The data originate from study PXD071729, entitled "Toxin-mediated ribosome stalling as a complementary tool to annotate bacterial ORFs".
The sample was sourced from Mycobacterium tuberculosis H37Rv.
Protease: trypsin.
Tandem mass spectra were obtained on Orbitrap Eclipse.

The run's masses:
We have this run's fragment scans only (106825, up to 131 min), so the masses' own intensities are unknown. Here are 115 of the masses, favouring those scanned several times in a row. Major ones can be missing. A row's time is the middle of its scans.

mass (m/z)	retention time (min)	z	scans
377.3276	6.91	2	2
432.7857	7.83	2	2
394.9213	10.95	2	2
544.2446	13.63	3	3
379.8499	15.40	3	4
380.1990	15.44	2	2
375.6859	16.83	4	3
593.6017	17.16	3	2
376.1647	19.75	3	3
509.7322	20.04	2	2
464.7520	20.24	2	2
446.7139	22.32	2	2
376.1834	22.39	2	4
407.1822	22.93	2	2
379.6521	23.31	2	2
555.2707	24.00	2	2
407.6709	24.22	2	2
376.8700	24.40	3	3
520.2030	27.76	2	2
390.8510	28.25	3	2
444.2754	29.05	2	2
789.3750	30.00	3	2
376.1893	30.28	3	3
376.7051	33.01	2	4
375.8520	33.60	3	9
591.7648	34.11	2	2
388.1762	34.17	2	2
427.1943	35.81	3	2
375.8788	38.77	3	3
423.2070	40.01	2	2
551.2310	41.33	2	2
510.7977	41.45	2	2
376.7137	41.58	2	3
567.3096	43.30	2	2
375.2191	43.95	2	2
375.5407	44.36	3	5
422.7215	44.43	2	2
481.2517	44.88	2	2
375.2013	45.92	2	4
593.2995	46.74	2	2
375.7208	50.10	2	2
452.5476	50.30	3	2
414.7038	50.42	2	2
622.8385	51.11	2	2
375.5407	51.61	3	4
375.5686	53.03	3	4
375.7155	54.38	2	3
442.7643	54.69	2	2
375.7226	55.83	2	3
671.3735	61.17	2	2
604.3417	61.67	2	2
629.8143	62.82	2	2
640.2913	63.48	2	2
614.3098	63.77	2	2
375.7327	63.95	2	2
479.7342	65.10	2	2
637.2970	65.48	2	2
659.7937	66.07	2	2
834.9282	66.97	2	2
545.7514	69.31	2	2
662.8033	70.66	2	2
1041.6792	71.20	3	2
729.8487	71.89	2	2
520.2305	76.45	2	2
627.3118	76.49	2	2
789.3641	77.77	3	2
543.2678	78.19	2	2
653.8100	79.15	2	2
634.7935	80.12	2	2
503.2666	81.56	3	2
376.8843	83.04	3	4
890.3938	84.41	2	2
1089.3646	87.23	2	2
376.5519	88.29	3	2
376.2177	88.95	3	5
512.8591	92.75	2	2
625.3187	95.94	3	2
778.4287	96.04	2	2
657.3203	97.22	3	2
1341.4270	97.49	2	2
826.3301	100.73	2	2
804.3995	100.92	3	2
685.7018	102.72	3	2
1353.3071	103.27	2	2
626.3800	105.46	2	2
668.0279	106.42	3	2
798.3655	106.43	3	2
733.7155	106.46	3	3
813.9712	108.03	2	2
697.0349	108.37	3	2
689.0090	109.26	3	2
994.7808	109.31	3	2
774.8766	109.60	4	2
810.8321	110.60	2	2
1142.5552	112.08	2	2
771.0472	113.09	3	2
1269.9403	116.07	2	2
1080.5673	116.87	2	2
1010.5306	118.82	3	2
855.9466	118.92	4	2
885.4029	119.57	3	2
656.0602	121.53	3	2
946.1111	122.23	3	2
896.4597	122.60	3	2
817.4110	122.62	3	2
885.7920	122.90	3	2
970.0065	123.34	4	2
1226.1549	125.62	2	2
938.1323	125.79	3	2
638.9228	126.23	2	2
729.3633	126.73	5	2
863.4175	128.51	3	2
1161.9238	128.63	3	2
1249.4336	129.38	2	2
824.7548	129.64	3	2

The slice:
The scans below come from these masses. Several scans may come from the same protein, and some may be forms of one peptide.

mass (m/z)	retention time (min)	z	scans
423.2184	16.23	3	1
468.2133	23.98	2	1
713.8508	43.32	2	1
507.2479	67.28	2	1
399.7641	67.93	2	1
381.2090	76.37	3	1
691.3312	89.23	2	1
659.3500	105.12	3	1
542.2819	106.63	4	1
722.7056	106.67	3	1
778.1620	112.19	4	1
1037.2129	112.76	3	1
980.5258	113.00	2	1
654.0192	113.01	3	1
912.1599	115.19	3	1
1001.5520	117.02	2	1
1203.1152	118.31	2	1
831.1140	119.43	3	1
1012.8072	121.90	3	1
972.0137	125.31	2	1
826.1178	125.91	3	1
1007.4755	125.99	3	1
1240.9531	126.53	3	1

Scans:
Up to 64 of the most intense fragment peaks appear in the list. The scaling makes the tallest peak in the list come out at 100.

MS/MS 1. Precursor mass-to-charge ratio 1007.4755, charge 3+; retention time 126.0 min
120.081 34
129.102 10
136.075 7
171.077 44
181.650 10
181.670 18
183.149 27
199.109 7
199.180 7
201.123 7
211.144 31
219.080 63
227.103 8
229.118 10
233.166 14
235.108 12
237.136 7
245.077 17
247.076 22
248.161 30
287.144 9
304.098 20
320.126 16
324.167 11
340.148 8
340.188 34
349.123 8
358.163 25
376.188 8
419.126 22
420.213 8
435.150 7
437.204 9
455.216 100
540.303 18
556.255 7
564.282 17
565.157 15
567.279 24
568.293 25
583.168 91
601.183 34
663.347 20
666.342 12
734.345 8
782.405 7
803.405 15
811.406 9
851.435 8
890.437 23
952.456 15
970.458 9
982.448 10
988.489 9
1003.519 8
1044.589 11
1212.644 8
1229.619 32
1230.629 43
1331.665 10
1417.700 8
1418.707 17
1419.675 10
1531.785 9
Candidate sequences: {"DMGDFLDEPLEDILSTPEISHVFGDTK": 0.90}
Fragment matches:
248.161  y2
420.213  y4
567.279  y5
666.342  y6
803.405  y7
890.437  y8
1003.519  y9
1229.619  y11
1417.700  y13
247.076  b2
304.098  b3
419.126  b4
129.102  y1-H2O
437.204  y8-NH3^2+
219.080  a2
320.126  int. GDF
324.167  int. SHV
340.148  int. LDE-H2O
340.188  int. EPL
358.163  int. LDE
376.188  int. DFL
455.216  int. LDEP
564.282  int. PEISH
663.347  int. PEISHV
120.081  imm. F
1230.629  y11 13C

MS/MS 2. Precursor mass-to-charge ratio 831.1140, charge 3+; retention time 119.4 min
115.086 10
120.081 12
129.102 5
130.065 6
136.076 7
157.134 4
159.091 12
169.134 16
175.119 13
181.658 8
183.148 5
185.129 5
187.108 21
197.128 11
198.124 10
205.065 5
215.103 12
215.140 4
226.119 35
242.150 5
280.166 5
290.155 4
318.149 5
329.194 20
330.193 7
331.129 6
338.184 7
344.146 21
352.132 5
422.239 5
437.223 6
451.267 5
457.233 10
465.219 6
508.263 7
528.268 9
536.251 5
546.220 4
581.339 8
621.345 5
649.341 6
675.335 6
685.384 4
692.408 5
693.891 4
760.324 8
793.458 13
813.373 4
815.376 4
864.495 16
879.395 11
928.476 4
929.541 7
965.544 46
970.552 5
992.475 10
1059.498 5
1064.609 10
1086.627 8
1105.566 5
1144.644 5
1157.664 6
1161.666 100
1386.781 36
Candidate sequences: {"DVELAFM(ox)GLIPQPVTATQLLYR": 0.99}
Fragment matches:
175.119  y1
338.184  y2
451.267  y3
692.408  y5
793.458  y6
864.495  y7
965.544  y8
1064.609  y9
1161.666  y10
581.339  y10^2+
1386.781  y12
693.891  y12^2+
215.103  b2
344.146  b3
457.233  b4
528.268  b5
675.335  b6
879.395  b8
992.475  b9
1105.566  b10
1144.644  y10-NH3
685.384  y12-NH3^2+
928.476  b9-CH4SO
187.108  a2
157.134  int. LA-CO
169.134  int. PV-CO
185.129  int. LA
197.128  int. PV
198.124  int. PQ-CO
205.065  int. M(ox)G
226.119  int. PQ
242.150  int. QL
318.149  int. M(ox)GL
352.132  int. FM(ox)G
422.239  int. PQPV
465.219  int. FM(ox)GL
120.081  imm. F
136.076  imm. Y

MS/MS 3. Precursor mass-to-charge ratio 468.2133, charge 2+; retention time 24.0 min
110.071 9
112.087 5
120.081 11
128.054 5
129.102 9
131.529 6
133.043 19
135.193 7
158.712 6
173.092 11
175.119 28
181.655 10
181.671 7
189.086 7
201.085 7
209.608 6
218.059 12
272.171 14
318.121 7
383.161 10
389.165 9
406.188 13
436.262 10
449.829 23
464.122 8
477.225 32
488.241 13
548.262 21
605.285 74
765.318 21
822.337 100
Candidate sequences: {"IGC(cam)GAAAC(cam)R": 0.99}
Fragment matches:
175.119  y1
406.188  y3
477.225  y4
548.262  y5
605.285  y6
765.318  y7
383.161  y7^2+
822.337  y8
318.121  y2-NH3
389.165  y3-NH3
218.059  int. GC(cam)
112.087  imm. R-NH3
133.043  imm. C(cam)

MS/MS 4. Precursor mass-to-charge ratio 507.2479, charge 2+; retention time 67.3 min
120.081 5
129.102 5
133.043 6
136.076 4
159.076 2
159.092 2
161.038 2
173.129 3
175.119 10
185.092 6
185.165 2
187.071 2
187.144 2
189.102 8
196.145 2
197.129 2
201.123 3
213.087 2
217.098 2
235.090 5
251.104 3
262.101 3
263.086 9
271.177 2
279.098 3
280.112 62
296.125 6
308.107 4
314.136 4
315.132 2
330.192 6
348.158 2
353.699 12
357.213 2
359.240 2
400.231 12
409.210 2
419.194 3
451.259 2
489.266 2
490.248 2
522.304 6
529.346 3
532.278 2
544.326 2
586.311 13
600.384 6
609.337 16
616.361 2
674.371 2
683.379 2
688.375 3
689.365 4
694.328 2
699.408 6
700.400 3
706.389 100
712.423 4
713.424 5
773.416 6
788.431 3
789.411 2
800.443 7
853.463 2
Candidate sequences: {"C(cam)FPSYALR": 0.99}
Fragment matches:
175.119  y1
359.240  y3
522.304  y4
609.337  y5
706.389  y6
353.699  y6^2+
853.463  y7
308.107  b2
271.177  y2-NH3
688.375  y6-H2O
689.365  y6-NH3
133.043  a1
280.112  a2
185.092  int. PS
251.104  int. SY
348.158  int. PSY
419.194  int. PSYA
532.278  int. PSYAL
120.081  imm. F
136.076  imm. Y

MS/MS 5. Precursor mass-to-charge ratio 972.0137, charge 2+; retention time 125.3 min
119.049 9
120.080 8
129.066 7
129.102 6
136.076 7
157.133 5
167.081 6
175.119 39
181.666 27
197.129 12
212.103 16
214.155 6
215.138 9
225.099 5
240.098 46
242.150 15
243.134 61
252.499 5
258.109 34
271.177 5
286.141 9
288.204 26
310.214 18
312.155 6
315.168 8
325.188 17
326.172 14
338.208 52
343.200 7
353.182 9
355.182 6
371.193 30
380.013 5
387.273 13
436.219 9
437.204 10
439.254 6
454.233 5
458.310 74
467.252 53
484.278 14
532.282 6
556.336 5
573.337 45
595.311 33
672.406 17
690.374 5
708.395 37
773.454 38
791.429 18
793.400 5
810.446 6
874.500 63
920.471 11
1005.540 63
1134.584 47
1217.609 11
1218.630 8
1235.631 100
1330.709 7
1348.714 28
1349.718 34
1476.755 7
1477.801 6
Candidate sequences: {"(pyro)-QLLEQLTEMTTVDAVIR": 0.99}
Fragment matches:
175.119  y1
288.204  y2
387.273  y3
458.310  y4
573.337  y5
672.406  y6
773.454  y7
874.500  y8
1005.540  y9
1134.584  y10
1235.631  y11
1348.714  y12
338.208  b3
467.252  b4
595.311  b5
708.395  b6
271.177  y2-NH3
1330.709  y12-H2O
791.429  b7-H2O
920.471  b8-H2O
197.129  a2
310.214  a3
439.254  a4
214.155  int. QL-CO
215.138  int. LT
240.098  int. EQ-H2O
242.150  int. QL
243.134  int. LE
258.109  int. EQ
286.141  int. VDA
325.188  int. QLT-H2O
343.200  int. QLT
353.182  int. LEQ-H2O
371.193  int. LEQ
484.278  int. LLEQ
1349.718  y12 13C

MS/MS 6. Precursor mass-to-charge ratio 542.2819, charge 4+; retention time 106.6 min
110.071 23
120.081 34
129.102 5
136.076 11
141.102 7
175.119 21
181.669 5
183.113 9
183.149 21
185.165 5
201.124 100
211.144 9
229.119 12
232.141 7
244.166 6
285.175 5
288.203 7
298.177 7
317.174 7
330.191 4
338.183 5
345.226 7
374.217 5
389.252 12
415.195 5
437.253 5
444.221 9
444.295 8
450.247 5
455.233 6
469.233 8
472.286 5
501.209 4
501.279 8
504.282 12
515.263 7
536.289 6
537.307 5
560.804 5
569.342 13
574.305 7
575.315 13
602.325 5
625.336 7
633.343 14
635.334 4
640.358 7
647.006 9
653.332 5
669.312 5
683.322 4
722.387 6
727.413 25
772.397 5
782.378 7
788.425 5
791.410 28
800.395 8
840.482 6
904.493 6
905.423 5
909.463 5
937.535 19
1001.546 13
Candidate sequences: {"DLFSEHVSLHPLSAPM(ox)TLR": 0.99}
Fragment matches:
175.119  y1
288.203  y2
389.252  y3
536.289  y4
633.343  y5
317.174  y5^2+
791.410  y7
904.493  y8
1001.546  y9
501.279  y9^2+
229.119  b2
472.286  y4-CH4SO
569.342  y5-CH4SO
285.175  y5-CH4SO^2+
727.413  y7-CH4SO
560.804  y10-H2O^2+
201.124  a2
183.149  int. PL-CO
211.144  int. PL
298.177  int. PLS
338.183  int. SLH
437.253  int. HVSL
501.209  int. FSEH
110.071  imm. H
120.081  imm. F

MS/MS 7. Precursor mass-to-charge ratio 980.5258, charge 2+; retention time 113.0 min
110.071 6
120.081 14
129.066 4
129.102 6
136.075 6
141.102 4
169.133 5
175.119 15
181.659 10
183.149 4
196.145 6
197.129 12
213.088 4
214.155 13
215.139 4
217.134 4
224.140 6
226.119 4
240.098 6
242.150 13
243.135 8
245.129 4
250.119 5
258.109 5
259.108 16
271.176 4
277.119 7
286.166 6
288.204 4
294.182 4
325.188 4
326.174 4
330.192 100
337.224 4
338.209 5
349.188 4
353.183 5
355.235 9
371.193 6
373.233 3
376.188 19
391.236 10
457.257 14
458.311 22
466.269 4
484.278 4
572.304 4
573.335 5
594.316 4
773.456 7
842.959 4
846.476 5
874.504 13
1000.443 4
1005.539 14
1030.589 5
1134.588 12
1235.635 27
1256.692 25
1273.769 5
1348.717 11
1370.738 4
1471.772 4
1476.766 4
Compared with scan 5, the neutral mass is about 17.02 Da heavier. Shared peaks include scan 5's y4, y5, y7, y8, y9, y10, y11 and y12. Moved by the same mass: scan 5's b3 to 355.235, b4 to 484.278.
Candidate sequences: {"QLLEQLTEMTTVDAVIR": 0.99}
Fragment matches:
175.119  y1
288.204  y2
458.311  y4
573.335  y5
773.456  y7
874.504  y8
1005.539  y9
1134.588  y10
1235.635  y11
1348.717  y12
1476.766  y13
242.150  b2
355.235  b3
484.278  b4
271.176  y2-NH3
224.140  b2-H2O
337.224  b3-H2O
338.209  b3-NH3
466.269  b4-H2O
214.155  a2
353.183  int. LEQ-H2O
371.193  int. LEQ

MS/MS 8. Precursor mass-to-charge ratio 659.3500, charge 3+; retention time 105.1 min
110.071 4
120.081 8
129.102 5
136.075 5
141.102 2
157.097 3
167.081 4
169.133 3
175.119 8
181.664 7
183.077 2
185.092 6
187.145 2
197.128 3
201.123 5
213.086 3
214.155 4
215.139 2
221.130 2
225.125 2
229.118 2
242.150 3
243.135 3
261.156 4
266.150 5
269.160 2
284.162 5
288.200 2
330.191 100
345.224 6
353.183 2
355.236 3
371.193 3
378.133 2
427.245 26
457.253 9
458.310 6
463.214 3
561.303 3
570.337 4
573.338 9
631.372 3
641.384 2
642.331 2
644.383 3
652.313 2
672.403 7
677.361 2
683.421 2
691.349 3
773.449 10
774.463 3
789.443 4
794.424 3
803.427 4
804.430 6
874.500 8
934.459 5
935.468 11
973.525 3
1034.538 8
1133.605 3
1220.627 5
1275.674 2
Compared with scan 7, the neutral mass is about 15.99 Da heavier. Shared peaks include scan 7's b2, b3, y1, y2, y4, y5, y7 and y8.
Candidate sequences: {"QLLEQLTEM(ox)TTVDAVIR": 0.99}
Fragment matches:
175.119  y1
288.200  y2
458.310  y4
573.338  y5
672.403  y6
773.449  y7
874.500  y8
242.150  b2
355.236  b3
225.125  b2-NH3
214.155  a2

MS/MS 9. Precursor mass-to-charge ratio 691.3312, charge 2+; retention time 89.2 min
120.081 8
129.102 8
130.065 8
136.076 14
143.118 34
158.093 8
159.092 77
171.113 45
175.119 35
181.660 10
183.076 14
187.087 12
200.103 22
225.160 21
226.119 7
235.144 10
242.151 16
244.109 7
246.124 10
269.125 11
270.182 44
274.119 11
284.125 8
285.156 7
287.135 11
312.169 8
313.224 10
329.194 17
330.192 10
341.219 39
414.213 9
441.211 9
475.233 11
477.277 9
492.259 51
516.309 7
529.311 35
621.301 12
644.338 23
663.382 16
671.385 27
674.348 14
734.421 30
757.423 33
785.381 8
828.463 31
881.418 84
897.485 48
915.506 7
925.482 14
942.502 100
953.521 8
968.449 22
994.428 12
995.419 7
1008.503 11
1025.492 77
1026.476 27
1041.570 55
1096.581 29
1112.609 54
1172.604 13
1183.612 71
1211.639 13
Candidate sequences: {"GLWGSPYEPGYR": 0.99}
Fragment matches:
175.119  y1
492.259  y4
621.301  y5
881.418  y7
441.211  y7^2+
968.449  y8
171.113  b2
414.213  b4
158.093  y1-NH3
475.233  y4-NH3
1026.476  b10-H2O
143.118  a2
329.194  a3
284.125  int. EPG
136.076  imm. Y
159.092  imm. W
Looks chimeric with: VAVAVNALDSIGPR, charge 2, m/z 691.39; its peaks: b3 270.182, b4 341.219, y5 529.311, y6 644.338, y7 757.423, y8 828.463, y9 942.502, y10 1041.570, y11 1112.609

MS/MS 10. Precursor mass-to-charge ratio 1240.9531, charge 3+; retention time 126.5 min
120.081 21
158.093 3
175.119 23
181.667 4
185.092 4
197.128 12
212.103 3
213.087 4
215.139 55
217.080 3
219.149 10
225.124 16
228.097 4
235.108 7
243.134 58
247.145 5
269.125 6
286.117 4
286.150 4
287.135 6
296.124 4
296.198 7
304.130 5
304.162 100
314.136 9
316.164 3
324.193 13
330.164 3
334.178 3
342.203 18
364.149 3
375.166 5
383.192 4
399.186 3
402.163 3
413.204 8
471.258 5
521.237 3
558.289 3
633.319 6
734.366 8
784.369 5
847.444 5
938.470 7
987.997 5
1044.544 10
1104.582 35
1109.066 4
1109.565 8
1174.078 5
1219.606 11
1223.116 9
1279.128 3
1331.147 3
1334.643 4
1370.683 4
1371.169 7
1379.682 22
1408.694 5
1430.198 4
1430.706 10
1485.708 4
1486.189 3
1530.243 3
Candidate sequences: {"ELVFSSAQTPSEVEELVSNALRDDSGLLTLTDER": 0.99}
Fragment matches:
175.119  y1
304.162  y2
633.319  y5
847.444  y7
1104.582  y10
1219.606  y11
1334.643  y12
938.470  y17^2+
987.997  y18^2+
1044.544  y19^2+
1109.066  y20^2+
1223.116  y22^2+
1331.147  y24^2+
1379.682  y25^2+
1430.198  y26^2+
243.134  b2
342.203  b3
734.366  b7
158.093  y1-NH3
286.150  y2-H2O
287.135  y2-NH3
402.163  y3-NH3
1279.128  y23-NH3^2+
1370.683  y25-H2O^2+
1371.169  y25-NH3^2+
225.124  b2-H2O
324.193  b3-H2O
471.258  b4-H2O
558.289  b5-H2O
1485.708  b28-NH3^2+
215.139  a2
185.092  int. PS
217.080  int. SE
219.149  int. VF-CO
235.108  int. FS
247.145  int. VF
330.164  int. LTD
413.204  int. PSEV
120.081  imm. F
1109.565  y20^2+ 13C
1430.706  y26^2+ 13C

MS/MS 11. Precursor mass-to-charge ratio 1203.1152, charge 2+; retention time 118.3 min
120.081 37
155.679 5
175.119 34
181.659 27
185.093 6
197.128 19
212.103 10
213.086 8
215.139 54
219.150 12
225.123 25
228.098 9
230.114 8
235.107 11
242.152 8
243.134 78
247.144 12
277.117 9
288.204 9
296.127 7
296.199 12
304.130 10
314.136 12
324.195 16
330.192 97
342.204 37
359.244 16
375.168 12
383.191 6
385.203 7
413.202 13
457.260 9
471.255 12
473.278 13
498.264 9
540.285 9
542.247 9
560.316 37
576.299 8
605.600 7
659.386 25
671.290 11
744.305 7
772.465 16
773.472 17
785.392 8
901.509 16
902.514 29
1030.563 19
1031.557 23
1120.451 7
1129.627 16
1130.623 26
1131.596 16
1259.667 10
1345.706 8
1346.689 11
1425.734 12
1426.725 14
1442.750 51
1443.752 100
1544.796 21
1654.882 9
Relative to scan 10, the neutral mass is about 1315.62 Da lighter. The peaks in common include scan 10's b2, b3 and y1.
Candidate sequences: {"ELVFSSAQTPSEVEELVSNALR": 0.99}
Fragment matches:
175.119  y1
288.204  y2
359.244  y3
473.278  y4
560.316  y5
659.386  y6
772.465  y7
901.509  y8
1030.563  y9
1129.627  y10
1345.706  y12
1442.750  y13
243.134  b2
342.204  b3
576.299  b5
1425.734  y13-NH3
225.123  b2-H2O
324.195  b3-H2O
471.255  b4-H2O
215.139  a2
185.093  int. PS
212.103  int. QT-H2O
219.150  int. VF-CO
230.114  int. QT
235.107  int. FS
247.144  int. VF
314.136  int. PSE
413.202  int. PSEV
542.247  int. PSEVE
671.290  int. PSEVEE
120.081  imm. F
773.472  y7 13C
1031.557  y9 13C

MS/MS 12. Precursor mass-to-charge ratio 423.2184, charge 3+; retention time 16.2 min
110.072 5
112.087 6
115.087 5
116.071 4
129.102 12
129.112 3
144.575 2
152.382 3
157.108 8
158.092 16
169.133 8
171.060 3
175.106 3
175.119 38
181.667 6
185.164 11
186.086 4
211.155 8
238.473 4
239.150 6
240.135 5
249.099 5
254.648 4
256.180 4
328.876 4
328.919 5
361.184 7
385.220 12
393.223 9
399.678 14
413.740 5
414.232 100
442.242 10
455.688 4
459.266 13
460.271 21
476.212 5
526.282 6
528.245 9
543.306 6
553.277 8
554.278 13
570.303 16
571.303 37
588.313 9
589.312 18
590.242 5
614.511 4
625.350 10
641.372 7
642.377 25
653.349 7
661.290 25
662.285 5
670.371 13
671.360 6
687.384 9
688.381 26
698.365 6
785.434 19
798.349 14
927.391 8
Candidate sequences: {"VIKEHANDEGR": 0.99}
Fragment matches:
175.119  y1
361.184  y3
476.212  y4
661.290  y6
798.349  y7
399.678  y7^2+
927.391  y8
528.245  y9^2+
157.108  y1-H2O
158.092  y1-NH3
455.688  y8-NH3^2+
185.164  a2
110.072  imm. H
112.087  imm. R-NH3

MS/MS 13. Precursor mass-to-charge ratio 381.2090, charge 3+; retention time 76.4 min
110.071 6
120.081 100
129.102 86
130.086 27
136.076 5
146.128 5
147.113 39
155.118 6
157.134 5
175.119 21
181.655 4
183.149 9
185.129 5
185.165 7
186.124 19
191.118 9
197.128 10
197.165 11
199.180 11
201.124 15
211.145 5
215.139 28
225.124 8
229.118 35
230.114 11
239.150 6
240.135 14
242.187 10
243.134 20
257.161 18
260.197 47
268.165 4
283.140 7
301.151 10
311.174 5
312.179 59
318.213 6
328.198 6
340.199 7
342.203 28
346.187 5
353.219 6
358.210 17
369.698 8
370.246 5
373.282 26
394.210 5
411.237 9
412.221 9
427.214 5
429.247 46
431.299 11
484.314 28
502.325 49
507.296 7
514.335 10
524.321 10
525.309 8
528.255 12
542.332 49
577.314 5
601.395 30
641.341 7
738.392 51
Candidate sequences: {"FAGKPLTDHR": 0.99}
Fragment matches:
175.119  y1
312.179  y2
528.255  y4
641.341  y5
738.392  y6
369.698  y6^2+
358.210  b7^2+
191.118  a2
257.161  int. AGK
110.071  imm. H
120.081  imm. F

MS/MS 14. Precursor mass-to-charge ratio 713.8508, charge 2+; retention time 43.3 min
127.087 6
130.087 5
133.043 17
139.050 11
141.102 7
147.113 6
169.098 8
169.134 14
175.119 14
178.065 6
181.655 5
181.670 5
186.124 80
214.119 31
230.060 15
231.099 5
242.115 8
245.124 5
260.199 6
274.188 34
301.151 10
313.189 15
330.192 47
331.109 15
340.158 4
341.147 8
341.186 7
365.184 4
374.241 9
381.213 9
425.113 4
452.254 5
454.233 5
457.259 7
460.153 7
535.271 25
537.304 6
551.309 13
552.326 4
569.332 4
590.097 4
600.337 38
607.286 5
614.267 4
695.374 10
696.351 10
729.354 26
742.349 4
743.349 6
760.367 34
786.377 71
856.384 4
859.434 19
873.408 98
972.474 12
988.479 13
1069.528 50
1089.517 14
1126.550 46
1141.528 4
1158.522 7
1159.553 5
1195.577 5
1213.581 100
Candidate sequences: {"NVSGPVSGPNEDVR": 0.99}
Fragment matches:
175.119  y1
274.188  y2
729.354  y6
786.377  y7
873.408  y8
972.474  y9
1069.528  y10
535.271  y10^2+
1126.550  y11
1213.581  y12
214.119  b2
301.151  b3
856.384  y8-NH3
1195.577  y12-H2O
341.147  b4-NH3
186.124  a2
242.115  int. SGP

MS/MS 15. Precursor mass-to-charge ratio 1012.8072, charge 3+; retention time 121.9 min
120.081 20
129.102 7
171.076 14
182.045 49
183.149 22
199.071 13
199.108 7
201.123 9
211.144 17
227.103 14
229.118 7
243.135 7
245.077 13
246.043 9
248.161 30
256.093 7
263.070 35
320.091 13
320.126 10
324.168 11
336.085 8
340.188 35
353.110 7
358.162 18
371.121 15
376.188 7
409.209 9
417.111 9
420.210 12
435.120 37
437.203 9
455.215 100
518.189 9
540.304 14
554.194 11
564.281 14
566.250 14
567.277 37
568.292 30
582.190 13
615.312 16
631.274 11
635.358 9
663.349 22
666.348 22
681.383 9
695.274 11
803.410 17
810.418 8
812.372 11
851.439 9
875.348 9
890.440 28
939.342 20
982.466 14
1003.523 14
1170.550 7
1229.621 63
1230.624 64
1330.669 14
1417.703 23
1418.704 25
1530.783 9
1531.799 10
Compared with scan 1, this peptide measures about 16.00 Da heavier. The peaks in common include scan 1's y4, y5, y6, y7, y8, y9, y11 and y13. Shifted by that mass: scan 1's b2 to 263.070, b3 to 320.091, b4 to 435.120.
Candidate sequences: {"DM(ox)GDFLDEPLEDILSTPEISHVFGDTK": 0.99}
Fragment matches:
248.161  y2
420.210  y4
567.277  y5
666.348  y6
803.410  y7
890.440  y8
1003.523  y9
1229.621  y11
615.312  y11^2+
1330.669  y12
1417.703  y13
1530.783  y14
263.070  b2
320.091  b3
435.120  b4
582.190  b5
695.274  b6
939.342  b8
129.102  y1-H2O
199.071  b2-CH4SO
256.093  b3-CH4SO
371.121  b4-CH4SO
417.111  b4-H2O
518.189  b5-CH4SO
631.274  b6-CH4SO
875.348  b8-CH4SO
554.194  a5
320.126  int. GDF
324.168  int. SHV
340.188  int. EPL
358.162  int. LDE
376.188  int. DFL
455.215  int. LDEP
564.281  int. PEISH
663.349  int. PEISHV
681.383  int. PLEDIL
120.081  imm. F
1230.624  y11 13C
1418.704  y13 13C
1531.799  y14 13C

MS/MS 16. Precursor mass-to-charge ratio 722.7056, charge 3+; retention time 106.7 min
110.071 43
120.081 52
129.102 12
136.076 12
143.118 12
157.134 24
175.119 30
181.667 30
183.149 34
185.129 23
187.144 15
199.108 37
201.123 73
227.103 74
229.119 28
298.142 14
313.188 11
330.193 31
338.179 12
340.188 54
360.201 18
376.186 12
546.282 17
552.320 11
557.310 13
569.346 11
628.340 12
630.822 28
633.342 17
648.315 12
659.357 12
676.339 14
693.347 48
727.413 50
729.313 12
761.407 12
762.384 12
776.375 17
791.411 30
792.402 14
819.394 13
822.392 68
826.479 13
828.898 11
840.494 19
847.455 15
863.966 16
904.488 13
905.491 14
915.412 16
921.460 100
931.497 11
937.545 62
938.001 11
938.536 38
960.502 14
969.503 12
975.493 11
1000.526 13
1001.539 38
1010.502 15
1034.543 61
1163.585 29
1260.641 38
The same neutral mass as scan 6, at another charge and at about the same time. Shared peaks include that scan's b2, y1, y5, y7, y8 and y9.
Candidate sequences: {"DLFSEHVSLHPLSAPM(ox)TLR": 0.99}
Fragment matches:
175.119  y1
633.342  y5
791.411  y7
904.488  y8
1001.539  y9
969.503  y17^2+
229.119  b2
376.186  b3
729.313  b6
915.412  b8
727.413  y7-CH4SO
840.494  y8-CH4SO
937.545  y9-CH4SO
960.502  y17-H2O^2+
1010.502  b9-H2O
201.123  a2
338.179  int. SLH
110.071  imm. H
120.081  imm. F
905.491  y8 13C
Looks chimeric with: IAPEIVEFWQGR, charge 2, m/z 722.88; its peaks: b2 185.129, y3 360.201, y5 693.347, y6 822.392, y7 921.460, y8 1034.543, y9 1163.585, y10 1260.641

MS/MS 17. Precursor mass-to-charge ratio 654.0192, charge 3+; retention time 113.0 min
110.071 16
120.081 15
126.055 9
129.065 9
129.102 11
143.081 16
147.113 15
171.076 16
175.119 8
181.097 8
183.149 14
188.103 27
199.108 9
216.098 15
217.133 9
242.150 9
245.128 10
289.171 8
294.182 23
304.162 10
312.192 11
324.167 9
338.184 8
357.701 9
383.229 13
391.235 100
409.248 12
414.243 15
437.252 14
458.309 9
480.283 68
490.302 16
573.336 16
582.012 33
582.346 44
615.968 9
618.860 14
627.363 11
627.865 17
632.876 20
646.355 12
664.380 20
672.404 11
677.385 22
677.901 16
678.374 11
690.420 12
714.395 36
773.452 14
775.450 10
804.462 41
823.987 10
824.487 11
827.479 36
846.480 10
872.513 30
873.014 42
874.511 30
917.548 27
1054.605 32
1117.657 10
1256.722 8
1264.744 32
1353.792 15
The same neutral mass as scan 7, at another charge and at about the same time. Recurring here: that scan's b2, y1, y4, y5 and y7.
Candidate sequences: {"QLLEQLTEMTTVDAVIR": 0.90}
Fragment matches:
175.119  y1
458.309  y4
573.336  y5
672.404  y6
773.452  y7
242.150  b2
Looks chimeric with: NTPPTLAPIGGILSHVPFK, charge 3, m/z 653.71; its peaks: y1 147.113, b2 216.098, y2 294.182, y3 391.235, y4 490.302, y5 627.363, y6 714.395, y7 827.479, y10 1054.605, y12 1264.744

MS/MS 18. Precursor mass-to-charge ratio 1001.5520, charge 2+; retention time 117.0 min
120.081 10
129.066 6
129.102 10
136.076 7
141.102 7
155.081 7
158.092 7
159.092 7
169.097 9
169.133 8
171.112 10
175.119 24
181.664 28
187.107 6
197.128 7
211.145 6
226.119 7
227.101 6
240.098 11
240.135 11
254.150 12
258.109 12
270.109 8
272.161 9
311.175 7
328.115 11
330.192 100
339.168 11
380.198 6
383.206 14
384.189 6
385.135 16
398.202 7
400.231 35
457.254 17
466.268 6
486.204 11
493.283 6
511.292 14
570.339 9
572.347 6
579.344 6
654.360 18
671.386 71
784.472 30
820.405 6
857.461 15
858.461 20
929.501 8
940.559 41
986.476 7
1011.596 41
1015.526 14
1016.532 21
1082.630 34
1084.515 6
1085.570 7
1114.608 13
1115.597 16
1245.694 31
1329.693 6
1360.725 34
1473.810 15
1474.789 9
Candidate sequences: no confident match
Several fragments fit a peptide of similar m/z: EQVM(ox)LKEEVGPDDIADVVSAWTGIPAGR, charge 3, m/z 1000.17; its peaks: y1 175.119, b2 258.109, y4 400.231, y6 570.339, y7 671.386, y8 857.461, y10 1015.526, y11 1114.608

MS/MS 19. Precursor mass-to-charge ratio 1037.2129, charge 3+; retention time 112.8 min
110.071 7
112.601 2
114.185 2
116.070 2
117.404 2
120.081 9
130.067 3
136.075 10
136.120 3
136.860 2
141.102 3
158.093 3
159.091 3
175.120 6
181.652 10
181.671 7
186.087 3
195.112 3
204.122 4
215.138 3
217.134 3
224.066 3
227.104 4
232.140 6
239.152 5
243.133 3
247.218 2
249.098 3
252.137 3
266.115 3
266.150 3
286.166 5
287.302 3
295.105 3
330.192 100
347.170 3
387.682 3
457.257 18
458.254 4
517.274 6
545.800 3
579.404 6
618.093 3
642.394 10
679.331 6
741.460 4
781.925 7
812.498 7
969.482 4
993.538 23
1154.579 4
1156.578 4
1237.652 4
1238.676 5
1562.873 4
Candidate sequences: {"VRPLLPSDDPFYFPPAGYQHAVPGTVLR": 0.90}
Fragment matches:
175.120  y1
642.394  y6
741.460  y7
812.498  y8
1562.873  y15
781.925  y15^2+
579.404  b5
993.538  b9
545.800  b10^2+
1237.652  b11
158.093  y1-NH3
239.152  b2-NH3
120.081  b2-NH3^2+
266.150  int. PPA
110.071  imm. H
136.075  imm. Y

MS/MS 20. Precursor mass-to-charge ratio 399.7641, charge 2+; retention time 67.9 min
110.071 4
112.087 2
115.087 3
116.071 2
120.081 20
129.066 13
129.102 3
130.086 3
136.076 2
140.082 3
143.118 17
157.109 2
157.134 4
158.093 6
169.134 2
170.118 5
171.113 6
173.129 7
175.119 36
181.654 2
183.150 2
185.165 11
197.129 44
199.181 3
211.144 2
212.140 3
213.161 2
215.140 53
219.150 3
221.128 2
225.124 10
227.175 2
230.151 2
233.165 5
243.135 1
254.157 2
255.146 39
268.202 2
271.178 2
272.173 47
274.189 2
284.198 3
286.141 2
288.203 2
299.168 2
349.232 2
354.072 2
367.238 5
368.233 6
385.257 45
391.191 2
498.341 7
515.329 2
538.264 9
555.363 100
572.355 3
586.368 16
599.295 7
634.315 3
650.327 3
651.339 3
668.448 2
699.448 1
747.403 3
Candidate sequences: {"VIAINLR": 0.90}
Fragment matches:
175.119  y1
288.203  y2
515.329  y4
586.368  y5
699.448  y6
213.161  b2
284.198  b3
157.109  y1-H2O
158.093  y1-NH3
271.178  y2-NH3
185.165  a2
112.087  imm. R-NH3
Looks chimeric with: EIGLLPR, charge 2, m/z 399.25; its peaks: b2 243.135, y2 272.173, y3 385.257, y4 498.341, y5 555.363, y6 668.448

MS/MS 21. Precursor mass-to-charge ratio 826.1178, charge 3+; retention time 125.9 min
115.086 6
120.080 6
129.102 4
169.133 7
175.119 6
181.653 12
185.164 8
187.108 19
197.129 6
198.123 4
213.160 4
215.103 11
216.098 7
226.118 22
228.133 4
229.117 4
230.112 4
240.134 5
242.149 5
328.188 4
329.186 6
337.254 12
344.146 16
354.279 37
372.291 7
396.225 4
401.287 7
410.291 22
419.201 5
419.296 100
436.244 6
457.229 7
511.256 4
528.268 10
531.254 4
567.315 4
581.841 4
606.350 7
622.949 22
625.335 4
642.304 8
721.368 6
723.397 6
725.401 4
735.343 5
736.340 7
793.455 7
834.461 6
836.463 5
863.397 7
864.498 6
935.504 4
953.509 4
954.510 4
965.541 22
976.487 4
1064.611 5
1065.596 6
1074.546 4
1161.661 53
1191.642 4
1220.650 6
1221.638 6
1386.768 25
Candidate sequences: {"DVELAFMGLIPQPVTATQLLYR with an M+1 precursor": 0.99}
Fragment matches:
175.119  y1
793.455  y6
864.498  y7
965.541  y8
1064.611  y9
1161.661  y10
1386.768  y12
215.103  b2
344.146  b3
457.229  b4
528.268  b5
863.397  b8
976.487  b9
187.108  a2
120.080  imm. F

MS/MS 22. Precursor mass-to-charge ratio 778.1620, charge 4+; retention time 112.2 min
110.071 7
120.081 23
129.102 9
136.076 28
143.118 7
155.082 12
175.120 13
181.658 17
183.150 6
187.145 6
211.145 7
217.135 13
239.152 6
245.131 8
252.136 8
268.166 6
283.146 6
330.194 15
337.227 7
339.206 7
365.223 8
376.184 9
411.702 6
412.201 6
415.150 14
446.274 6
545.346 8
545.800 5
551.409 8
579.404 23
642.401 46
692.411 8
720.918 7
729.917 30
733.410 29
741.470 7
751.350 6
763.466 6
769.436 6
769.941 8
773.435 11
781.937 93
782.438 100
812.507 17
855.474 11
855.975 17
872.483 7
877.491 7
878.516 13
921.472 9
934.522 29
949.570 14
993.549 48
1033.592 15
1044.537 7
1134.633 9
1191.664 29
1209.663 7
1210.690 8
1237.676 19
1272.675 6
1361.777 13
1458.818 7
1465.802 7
The same neutral mass as scan 19, in a different charge state. The peaks in common include that scan's b9, b10^2+, b11, y1, y6, y7, y8 and y15^2+.
Candidate sequences: {"VRPLLPSDDPFYFPPAGYQHAVPGTVLR": 0.99}
Fragment matches:
175.120  y1
545.346  y5
642.401  y6
741.470  y7
812.507  y8
949.570  y9
1465.802  y14
733.410  y14^2+
781.937  y15^2+
855.474  y16^2+
579.404  b5
878.516  b8
993.549  b9
545.800  b10^2+
1237.676  b11
773.435  y15-NH3^2+
239.152  b2-NH3
120.081  b2-NH3^2+
551.409  a5
155.082  int. PG
183.150  int. PL-CO
211.145  int. PL
217.135  int. PF-CO
245.131  int. PF
268.166  int. AVP
415.150  int. PSDD
110.071  imm. H
136.076  imm. Y
782.438  y15^2+ 13C
855.975  y16^2+ 13C

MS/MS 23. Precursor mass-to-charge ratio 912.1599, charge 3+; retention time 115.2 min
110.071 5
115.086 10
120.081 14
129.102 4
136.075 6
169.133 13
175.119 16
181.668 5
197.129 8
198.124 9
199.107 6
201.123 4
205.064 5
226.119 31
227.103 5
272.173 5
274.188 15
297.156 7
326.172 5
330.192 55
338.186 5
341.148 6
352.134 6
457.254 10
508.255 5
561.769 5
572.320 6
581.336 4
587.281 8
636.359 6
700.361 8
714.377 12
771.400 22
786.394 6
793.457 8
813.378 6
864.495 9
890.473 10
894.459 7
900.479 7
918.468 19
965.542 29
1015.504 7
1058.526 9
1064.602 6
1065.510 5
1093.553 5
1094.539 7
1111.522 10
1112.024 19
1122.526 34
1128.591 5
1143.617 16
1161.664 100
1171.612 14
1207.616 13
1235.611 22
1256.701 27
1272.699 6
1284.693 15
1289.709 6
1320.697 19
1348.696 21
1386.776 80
Compared with scan 2, the neutral mass is about 243.14 Da heavier. Recurring here: scan 2's y2, y6, y7, y8, y9, y10, y10^2+ and y12. Moved by the same mass: that scan's b3 to 587.281 (b5 here), b4 to 700.361 (b6 here), b5 to 771.400 (b7 here), b6 to 918.468 (b8 here), b8 to 1122.526 (b10 here).
Candidate sequences: {"SRDVELAFM(ox)GLIPQPVTATQLLYR": 0.99}
Fragment matches:
175.119  y1
338.186  y2
793.457  y6
864.495  y7
965.542  y8
1064.602  y9
1161.664  y10
581.336  y10^2+
1386.776  y12
587.281  b5
700.361  b6
771.400  b7
918.468  b8
1065.510  b9
1122.526  b10
561.769  b10^2+
1235.611  b11
1348.696  b12
1272.699  y11-NH3
636.359  y11-H2O^2+
1058.526  b10-CH4SO
1171.612  b11-CH4SO
1284.693  b12-CH4SO
714.377  b13-H2O^2+
890.473  a8
1207.616  a11
1320.697  a12
169.133  int. PV-CO
197.129  int. PV
198.124  int. PQ-CO
201.123  int. VT
205.064  int. M(ox)G
226.119  int. PQ
352.134  int. FM(ox)G
120.081  imm. F
136.075  imm. Y

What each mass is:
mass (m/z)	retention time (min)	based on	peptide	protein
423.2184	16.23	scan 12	VIKEHANDEGR	Rv1592c (or a close relative)
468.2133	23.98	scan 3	IGC(cam)GAAAC(cam)R	Probable short-chain type dehydrogenase/reductase (I6XZC4)
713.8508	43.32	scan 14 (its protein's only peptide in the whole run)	NVSGPVSGPNEDVR	cobIJ (rests on one peptide)
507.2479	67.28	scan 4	C(cam)FPSYALR	Rv1592c (or a close relative)
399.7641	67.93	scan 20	VIAINLR	Probable short-chain type dehydrogenase/reductase (I6XZC4)
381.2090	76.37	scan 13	FAGKPLTDHR	Rv1592c (or a close relative)
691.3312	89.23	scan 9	GLWGSPYEPGYR	Rv1592c (or a close relative)
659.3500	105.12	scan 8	QLLEQLTEM(ox)TTVDAVIR	Rv1592c (or a close relative)
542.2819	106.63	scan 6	DLFSEHVSLHPLSAPM(ox)TLR	Rv1592c (or a close relative)
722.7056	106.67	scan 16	DLFSEHVSLHPLSAPM(ox)TLR	Rv1592c (or a close relative)
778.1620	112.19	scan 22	VRPLLPSDDPFYFPPAGYQHAVPGTVLR	Rv1592c (or a close relative)
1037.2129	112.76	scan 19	VRPLLPSDDPFYFPPAGYQHAVPGTVLR	Rv1592c (or a close relative)
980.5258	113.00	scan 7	QLLEQLTEMTTVDAVIR	Rv1592c (or a close relative)
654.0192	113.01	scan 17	QLLEQLTEMTTVDAVIR	Rv1592c (or a close relative)
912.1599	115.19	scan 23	SRDVELAFM(ox)GLIPQPVTATQLLYR	Rv1592c (or a close relative)
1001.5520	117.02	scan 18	unknown	-
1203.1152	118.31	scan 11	ELVFSSAQTPSEVEELVSNALR	TB9.4
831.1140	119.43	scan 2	DVELAFM(ox)GLIPQPVTATQLLYR	Rv1592c (or a close relative)
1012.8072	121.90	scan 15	DM(ox)GDFLDEPLEDILSTPEISHVFGDTK	Rv1592c
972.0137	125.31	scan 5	(pyro)-QLLEQLTEMTTVDAVIR	Rv1592c (or a close relative)
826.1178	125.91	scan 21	DVELAFMGLIPQPVTATQLLYR with an M+1 precursor	Rv1592c (or a close relative)
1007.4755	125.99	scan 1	DMGDFLDEPLEDILSTPEISHVFGDTK	Rv1592c
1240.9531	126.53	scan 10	ELVFSSAQTPSEVEELVSNALRDDSGLLTLTDER	TB9.4

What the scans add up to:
- Scans 1, 2, 4, 5, 6, 7, 8, 9, 12, 13, 15, 16, 17, 19, 21, 22 and 23: 10 peptides of Probable inactive lipase Rv1592c (Rv1592c, P9WK89). These scans cover residues 28-79, 122-129, 166-177, 272-299, 304-330, 375-393 and 399-408 of its 446 residues. 9 of the peptides could also come from a close relative.
- Scans 3 and 20: 2 peptides of Probable short-chain type dehydrogenase/reductase (Rv1941, I6XZC4). These scans cover residues 52-60 and 109-115 of its 256 residues.
- Scans 10 and 11: 2 peptides of Conserved protein TB9.4 (TB9.4, Q6MWZ8). These scans cover residues 13-46 of its 90 residues.